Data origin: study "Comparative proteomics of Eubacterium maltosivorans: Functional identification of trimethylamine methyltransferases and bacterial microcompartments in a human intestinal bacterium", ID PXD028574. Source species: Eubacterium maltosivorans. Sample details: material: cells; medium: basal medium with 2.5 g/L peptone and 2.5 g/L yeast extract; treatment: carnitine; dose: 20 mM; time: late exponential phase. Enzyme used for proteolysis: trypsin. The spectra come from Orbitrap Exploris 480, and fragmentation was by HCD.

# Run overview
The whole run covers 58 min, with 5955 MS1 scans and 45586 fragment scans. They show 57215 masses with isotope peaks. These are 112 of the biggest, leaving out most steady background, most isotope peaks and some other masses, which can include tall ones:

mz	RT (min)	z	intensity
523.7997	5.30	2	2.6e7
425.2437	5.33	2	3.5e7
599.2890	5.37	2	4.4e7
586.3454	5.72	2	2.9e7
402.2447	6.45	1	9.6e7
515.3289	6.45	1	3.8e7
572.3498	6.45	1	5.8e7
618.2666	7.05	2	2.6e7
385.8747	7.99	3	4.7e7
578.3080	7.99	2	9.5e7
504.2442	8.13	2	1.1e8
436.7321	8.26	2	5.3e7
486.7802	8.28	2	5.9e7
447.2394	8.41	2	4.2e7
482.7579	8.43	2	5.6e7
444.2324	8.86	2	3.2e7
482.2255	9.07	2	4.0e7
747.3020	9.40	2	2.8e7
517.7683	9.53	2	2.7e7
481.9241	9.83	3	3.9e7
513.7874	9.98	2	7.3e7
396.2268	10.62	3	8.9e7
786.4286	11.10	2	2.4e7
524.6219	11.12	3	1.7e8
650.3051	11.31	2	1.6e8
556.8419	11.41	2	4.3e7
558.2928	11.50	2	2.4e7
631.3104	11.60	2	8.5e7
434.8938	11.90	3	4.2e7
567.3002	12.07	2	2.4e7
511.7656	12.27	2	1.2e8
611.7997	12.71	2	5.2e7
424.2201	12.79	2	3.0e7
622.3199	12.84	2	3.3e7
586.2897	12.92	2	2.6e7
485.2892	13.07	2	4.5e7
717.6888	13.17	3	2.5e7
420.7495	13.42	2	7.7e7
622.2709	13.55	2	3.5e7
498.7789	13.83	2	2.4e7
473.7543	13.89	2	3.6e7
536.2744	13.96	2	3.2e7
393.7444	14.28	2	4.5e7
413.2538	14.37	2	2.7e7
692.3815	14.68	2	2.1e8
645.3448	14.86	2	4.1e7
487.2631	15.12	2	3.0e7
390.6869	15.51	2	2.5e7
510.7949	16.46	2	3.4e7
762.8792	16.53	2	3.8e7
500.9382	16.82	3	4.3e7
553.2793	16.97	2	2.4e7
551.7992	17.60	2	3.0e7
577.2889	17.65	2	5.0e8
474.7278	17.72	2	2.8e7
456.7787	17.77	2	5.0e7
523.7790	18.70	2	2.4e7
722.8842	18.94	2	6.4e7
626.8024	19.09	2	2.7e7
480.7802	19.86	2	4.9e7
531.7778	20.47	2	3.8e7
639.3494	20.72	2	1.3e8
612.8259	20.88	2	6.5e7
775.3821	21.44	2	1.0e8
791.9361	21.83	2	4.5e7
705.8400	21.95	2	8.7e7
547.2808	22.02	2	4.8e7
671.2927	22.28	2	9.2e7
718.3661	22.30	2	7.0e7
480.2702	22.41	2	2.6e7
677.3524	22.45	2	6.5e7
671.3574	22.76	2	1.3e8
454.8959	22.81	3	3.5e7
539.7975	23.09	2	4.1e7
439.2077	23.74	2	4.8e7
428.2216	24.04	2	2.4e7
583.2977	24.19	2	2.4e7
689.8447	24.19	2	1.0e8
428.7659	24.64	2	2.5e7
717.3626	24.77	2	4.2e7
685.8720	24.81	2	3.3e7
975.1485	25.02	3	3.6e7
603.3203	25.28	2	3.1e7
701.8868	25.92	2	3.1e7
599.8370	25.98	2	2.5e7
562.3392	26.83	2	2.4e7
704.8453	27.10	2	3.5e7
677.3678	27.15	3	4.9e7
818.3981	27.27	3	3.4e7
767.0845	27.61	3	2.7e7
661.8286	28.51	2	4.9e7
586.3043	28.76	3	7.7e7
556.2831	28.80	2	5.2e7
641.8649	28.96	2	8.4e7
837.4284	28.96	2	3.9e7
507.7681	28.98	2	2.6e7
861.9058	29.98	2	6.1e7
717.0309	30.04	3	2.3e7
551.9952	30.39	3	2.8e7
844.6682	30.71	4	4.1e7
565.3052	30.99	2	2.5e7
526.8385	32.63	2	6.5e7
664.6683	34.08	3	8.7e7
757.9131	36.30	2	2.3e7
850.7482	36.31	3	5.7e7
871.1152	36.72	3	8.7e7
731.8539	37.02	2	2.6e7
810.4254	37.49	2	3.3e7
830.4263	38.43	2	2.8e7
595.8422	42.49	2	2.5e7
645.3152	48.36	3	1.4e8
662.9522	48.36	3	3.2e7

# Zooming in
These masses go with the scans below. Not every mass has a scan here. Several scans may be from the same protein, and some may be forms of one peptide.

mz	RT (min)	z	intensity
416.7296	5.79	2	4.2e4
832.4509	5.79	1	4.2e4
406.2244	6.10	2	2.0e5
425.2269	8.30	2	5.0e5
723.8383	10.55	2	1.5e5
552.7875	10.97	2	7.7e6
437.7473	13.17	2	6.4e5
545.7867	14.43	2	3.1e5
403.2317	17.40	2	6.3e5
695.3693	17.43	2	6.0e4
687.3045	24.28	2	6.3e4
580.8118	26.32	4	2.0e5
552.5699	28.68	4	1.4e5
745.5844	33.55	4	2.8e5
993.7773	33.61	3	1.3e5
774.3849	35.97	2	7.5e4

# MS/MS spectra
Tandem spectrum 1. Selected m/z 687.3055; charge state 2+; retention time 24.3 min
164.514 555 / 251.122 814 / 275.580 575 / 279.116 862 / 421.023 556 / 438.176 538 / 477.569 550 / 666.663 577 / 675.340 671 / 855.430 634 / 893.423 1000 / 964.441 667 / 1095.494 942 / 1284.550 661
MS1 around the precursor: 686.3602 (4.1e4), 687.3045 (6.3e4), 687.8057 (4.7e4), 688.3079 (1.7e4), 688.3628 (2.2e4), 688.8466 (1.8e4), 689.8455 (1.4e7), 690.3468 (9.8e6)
Ion assignments:
m/z 675.34: y7
m/z 893.42: y9
m/z 964.44: y10
m/z 1095.49: y11
m/z 279.12: b2
m/z 251.12: a2
Best candidate: FMMASMGSAVGER
Match confidence: 0.90
Runners-up: none in contention

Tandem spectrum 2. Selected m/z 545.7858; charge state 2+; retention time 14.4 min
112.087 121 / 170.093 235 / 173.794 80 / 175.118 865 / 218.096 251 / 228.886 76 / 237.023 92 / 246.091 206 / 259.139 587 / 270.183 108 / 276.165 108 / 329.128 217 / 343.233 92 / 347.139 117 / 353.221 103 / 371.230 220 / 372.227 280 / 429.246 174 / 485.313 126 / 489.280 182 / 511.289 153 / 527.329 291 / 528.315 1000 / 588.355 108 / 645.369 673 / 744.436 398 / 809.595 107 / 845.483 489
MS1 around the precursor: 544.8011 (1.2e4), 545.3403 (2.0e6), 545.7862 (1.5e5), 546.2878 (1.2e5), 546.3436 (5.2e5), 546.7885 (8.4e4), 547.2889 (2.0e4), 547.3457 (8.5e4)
Ion assignments:
m/z 175.12: y1
m/z 489.28: y5
m/z 588.36: y6
m/z 645.37: y7
m/z 744.44: y8
m/z 845.48: y9
m/z 246.09: b2
m/z 347.14: b3
m/z 329.13: b3-H2O
m/z 218.10: a2
m/z 112.09: Imm-R-NH3
Best candidate: NMTVGVVGTGR
Match confidence: 0.99
Runners-up: none in contention

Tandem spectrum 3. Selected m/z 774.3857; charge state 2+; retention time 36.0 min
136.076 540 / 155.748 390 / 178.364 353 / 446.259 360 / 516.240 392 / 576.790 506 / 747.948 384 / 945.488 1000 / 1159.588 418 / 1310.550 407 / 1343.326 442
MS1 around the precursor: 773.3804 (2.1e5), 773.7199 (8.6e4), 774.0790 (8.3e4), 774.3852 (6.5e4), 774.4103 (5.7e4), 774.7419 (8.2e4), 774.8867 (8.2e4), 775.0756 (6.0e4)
Ion assignments:
m/z 446.26: y4
m/z 945.49: y9
m/z 1159.59: y11
Best candidate: GSLMDVGDVIDGIEK
Match confidence: 0.60
Runners-up: none in contention

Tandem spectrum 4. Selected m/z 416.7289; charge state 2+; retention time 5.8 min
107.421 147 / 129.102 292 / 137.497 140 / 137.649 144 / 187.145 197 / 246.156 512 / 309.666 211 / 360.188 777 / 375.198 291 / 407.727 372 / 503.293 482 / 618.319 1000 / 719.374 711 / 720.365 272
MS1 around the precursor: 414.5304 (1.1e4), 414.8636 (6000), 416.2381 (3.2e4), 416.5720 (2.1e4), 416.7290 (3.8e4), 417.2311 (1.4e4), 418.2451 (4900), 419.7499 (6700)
Ion assignments:
m/z 246.16: y2
m/z 375.20: y3
m/z 503.29: y4
m/z 618.32: y5
m/z 309.67: y5++
m/z 719.37: y6
m/z 360.19: y6++
m/z 187.15: a2
m/z 407.73: prec-H2O++
Best candidate: LTDKEAR
Match confidence: 0.99
Runners-up: none in contention

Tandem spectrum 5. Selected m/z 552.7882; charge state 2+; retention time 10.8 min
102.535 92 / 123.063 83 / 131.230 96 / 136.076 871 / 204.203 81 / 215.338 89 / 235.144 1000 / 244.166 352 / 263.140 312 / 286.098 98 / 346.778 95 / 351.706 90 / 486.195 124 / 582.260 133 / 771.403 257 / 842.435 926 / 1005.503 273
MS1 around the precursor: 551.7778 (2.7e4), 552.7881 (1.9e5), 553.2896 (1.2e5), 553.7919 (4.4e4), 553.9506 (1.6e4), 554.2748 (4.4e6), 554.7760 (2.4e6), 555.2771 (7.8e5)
Ion assignments:
m/z 244.17: y2
m/z 771.40: y7
m/z 842.44: y8
m/z 1005.50: y9
m/z 263.14: b2
m/z 235.14: a2
m/z 136.08: Imm-Y
Best candidate: VYAGNNEIPK
Match confidence: 0.90
Runners-up: none in contention

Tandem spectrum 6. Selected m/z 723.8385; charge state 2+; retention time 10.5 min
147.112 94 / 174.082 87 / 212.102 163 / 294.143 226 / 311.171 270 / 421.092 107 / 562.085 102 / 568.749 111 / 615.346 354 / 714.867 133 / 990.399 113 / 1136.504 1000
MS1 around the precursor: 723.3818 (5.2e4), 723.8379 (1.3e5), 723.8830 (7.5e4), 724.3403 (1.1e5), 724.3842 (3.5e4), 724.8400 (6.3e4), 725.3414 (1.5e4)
Ion assignments:
m/z 147.11: y1
m/z 1136.50: y9
m/z 212.10: b2
m/z 311.17: b3
m/z 294.14: b3-NH3
Best candidate: NPVPMTREEMDK
Match confidence: 0.90
Runners-up: none in contention

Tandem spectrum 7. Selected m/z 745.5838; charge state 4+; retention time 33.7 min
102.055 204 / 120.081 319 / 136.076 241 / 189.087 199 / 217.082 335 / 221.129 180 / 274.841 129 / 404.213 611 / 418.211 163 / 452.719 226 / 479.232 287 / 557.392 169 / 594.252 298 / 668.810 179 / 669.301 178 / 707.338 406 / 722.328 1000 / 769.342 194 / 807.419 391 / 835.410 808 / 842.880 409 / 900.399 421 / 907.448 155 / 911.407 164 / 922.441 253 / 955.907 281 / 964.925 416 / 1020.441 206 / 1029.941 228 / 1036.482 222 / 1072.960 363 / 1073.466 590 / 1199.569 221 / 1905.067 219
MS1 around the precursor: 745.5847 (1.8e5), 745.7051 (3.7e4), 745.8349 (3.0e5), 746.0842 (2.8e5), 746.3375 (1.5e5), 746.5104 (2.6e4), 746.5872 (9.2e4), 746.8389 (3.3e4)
Ion assignments:
m/z 479.23: y4
m/z 594.25: y5
m/z 707.34: y6
m/z 907.45: y8
m/z 1036.48: y9
m/z 1199.57: y10
m/z 668.81: y11++
m/z 769.34: y13++
m/z 842.88: y14++
m/z 900.40: y15++
m/z 964.93: y16++
m/z 1072.96: y18++
m/z 722.33: b6
m/z 835.41: b7
m/z 418.21: b7++
m/z 922.44: b8
m/z 955.91: y16-H2O++
m/z 1020.44: y17-H2O++
m/z 452.72: b8-H2O++
m/z 221.13: a2
m/z 807.42: a7
m/z 189.09: int(SE-CO)
m/z 217.08: int(SE)
m/z 102.06: Imm-E
m/z 120.08: Imm-F
m/z 136.08: Imm-Y
m/z 1073.47: y18++ isotope
Best candidate: TFREMGISEEDFNSHYESLLDNSMK
Match confidence: 0.99
Runners-up: none in contention

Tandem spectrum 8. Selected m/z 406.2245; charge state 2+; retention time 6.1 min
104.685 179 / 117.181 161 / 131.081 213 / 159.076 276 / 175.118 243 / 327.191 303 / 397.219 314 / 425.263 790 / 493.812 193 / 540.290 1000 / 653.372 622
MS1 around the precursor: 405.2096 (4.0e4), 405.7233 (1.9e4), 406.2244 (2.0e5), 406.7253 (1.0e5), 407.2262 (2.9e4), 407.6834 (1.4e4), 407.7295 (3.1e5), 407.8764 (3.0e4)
Ion assignments:
m/z 175.12: y1
m/z 425.26: y3
m/z 540.29: y4
m/z 653.37: y5
m/z 327.19: y5++
m/z 159.08: b2
m/z 131.08: a2
m/z 397.22: prec-H2O++
Best candidate: GTIDHIR
Match confidence: 0.98
Runners-up: none in contention

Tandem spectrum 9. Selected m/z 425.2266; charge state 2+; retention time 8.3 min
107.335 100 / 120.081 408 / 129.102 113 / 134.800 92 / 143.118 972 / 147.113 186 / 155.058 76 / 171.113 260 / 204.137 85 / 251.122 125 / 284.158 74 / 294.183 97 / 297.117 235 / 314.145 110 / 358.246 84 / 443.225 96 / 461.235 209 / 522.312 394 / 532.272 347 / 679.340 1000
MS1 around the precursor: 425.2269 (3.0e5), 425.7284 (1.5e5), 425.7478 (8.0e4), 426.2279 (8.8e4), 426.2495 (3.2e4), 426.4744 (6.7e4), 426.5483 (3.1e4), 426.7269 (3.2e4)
Ion assignments:
m/z 147.11: y1
m/z 204.14: y2
m/z 461.24: y4
m/z 532.27: y5
m/z 679.34: y6
m/z 171.11: b2
m/z 129.10: y1-H2O
m/z 443.23: y4-H2O
m/z 143.12: a2
m/z 120.08: Imm-F
Best candidate: AVFAEQGK
Match confidence: 0.99
Runners-up: none in contention

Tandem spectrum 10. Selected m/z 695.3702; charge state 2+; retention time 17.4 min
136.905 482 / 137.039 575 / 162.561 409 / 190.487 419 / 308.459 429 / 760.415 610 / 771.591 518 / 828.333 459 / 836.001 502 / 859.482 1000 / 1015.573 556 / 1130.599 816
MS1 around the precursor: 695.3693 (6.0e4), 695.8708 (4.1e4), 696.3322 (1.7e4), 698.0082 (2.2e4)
Ion assignments:
m/z 760.42: y6
m/z 859.48: y7
m/z 1015.57: y9
m/z 1130.60: y10
Best candidate: MKDGVVLINC[Propionamide]AR
Match confidence: 0.35
Runners-up: none in contention

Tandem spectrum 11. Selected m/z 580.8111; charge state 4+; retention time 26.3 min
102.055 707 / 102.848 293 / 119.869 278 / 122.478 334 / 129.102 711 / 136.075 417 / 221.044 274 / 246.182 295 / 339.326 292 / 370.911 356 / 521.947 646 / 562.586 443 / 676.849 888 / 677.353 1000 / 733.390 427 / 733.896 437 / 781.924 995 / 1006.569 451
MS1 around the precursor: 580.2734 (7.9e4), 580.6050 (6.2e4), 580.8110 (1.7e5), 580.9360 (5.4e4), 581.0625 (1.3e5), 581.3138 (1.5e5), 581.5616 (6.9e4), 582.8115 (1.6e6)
Ion assignments:
m/z 246.18: y2
m/z 1006.57: y9
m/z 676.85: y12++
m/z 733.39: y13++
m/z 781.92: y14++
m/z 129.10: y1-H2O
m/z 102.06: Imm-E
m/z 677.35: y12++ isotope
m/z 733.90: y13++ isotope
Best candidate: VDLSTLEPLTAC[Propionamide]PHSPDKVVK
Match confidence: 0.35
Runners-up: none in contention

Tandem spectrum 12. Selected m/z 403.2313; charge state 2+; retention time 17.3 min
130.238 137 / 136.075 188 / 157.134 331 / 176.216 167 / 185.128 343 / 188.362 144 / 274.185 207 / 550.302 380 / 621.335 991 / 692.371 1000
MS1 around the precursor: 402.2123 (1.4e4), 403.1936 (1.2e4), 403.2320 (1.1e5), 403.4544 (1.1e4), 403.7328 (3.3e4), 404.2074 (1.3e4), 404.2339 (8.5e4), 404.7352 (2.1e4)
Ion assignments:
m/z 274.19: y2
m/z 550.30: y4
m/z 621.34: y5
m/z 692.37: y6
m/z 185.13: b2
m/z 157.13: a2
Best candidate: IAAFEVR
Match confidence: 0.99
Runners-up: none in contention

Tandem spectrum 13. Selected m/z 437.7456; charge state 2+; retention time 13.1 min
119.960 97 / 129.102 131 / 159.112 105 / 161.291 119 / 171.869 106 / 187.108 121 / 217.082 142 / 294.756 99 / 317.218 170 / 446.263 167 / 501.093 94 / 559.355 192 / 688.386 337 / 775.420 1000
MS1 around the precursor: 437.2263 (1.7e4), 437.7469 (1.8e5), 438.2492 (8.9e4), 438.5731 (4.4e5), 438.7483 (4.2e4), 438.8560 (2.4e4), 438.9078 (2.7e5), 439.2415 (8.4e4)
Ion assignments:
m/z 317.22: y3
m/z 446.26: y4
m/z 688.39: y6
m/z 775.42: y7
m/z 187.11: b2
m/z 129.10: y1-H2O
m/z 159.11: a2
m/z 217.08: int(SE)
Best candidate: VSEIEGLK
Match confidence: 0.99
Runners-up: none in contention

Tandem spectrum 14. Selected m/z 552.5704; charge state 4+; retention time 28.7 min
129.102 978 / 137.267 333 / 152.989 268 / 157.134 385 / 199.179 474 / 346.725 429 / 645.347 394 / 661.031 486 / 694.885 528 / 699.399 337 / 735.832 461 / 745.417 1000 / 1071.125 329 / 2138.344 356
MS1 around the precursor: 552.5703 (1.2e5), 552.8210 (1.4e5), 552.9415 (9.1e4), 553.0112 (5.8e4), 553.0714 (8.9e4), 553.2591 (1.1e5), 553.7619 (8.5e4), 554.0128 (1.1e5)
Ion assignments:
m/z 745.42: y7
m/z 645.35: y12++
m/z 694.89: y13++
m/z 661.03: y18+++
m/z 199.18: a2
Best candidate: IIKDHLVVGEMVKGTEIGIR
Match confidence: 0.60
Runners-up: none in contention

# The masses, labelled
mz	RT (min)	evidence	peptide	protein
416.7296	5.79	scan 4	LTDKEAR	rpsH
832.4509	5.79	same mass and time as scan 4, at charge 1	LTDKEAR	rpsH
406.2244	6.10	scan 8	GTIDHIR	Alcohol dehydrogenase (A0A4P9CBM2)
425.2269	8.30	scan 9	AVFAEQGK	Alcohol dehydrogenase (A0A4P9CBM2)
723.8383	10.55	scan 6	NPVPMTREEMDK	Alcohol dehydrogenase (A0A4P9CBM2)
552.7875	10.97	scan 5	VYAGNNEIPK	rpsH
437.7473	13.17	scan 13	VSEIEGLK	Aconitate hydratase (A0A4P9C822)
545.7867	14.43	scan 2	NMTVGVVGTGR	Lactate dehydrogenase (A0A4P9C944)
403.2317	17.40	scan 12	IAAFEVR	Lactate dehydrogenase (A0A4P9C944)
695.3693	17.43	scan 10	MKDGVVLINC[Propionamide]AR (only a guess)	Lactate dehydrogenase (A0A4P9C944), if the peptide is right
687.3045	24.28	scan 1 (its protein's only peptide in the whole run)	FMMASMGSAVGER	accD (rests on one peptide)
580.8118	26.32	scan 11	VDLSTLEPLTAC[Propionamide]PHSPDKVVK (only a guess)	Aconitate hydratase (A0A4P9C822), if the peptide is right
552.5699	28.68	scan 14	IIKDHLVVGEMVKGTEIGIR (uncertain)	Aconitate hydratase (A0A4P9C822), if the peptide is right
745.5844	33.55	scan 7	TFREMGISEEDFNSHYESLLDNSMK	Alcohol dehydrogenase (A0A4P9CBM2)
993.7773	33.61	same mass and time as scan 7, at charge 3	TFREMGISEEDFNSHYESLLDNSMK	Alcohol dehydrogenase (A0A4P9CBM2)
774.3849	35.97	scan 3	GSLMDVGDVIDGIEK (uncertain)	Lactate dehydrogenase (A0A4P9C944), if the peptide is right

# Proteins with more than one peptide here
- Scans 2 and 12: 2 peptides of Lactate dehydrogenase (CPZ25_012610, A0A4P9C944). These scans cover residues 4-10 and 144-154 of its 328 residues. Scans 3 and 10 may belong here too.
- Scans 4 and 5: 2 peptides of Small ribosomal subunit protein uS8 (rpsH, A0A4P9CAB1). These scans cover residues 87-96 and 113-119 of its 132 residues.
- Scans 6, 7, 8 and 9: 4 peptides of Alcohol dehydrogenase (CPZ25_017555, A0A4P9CBM2). These scans cover residues 42-56, 326-350 and 356-367 of its 379 residues.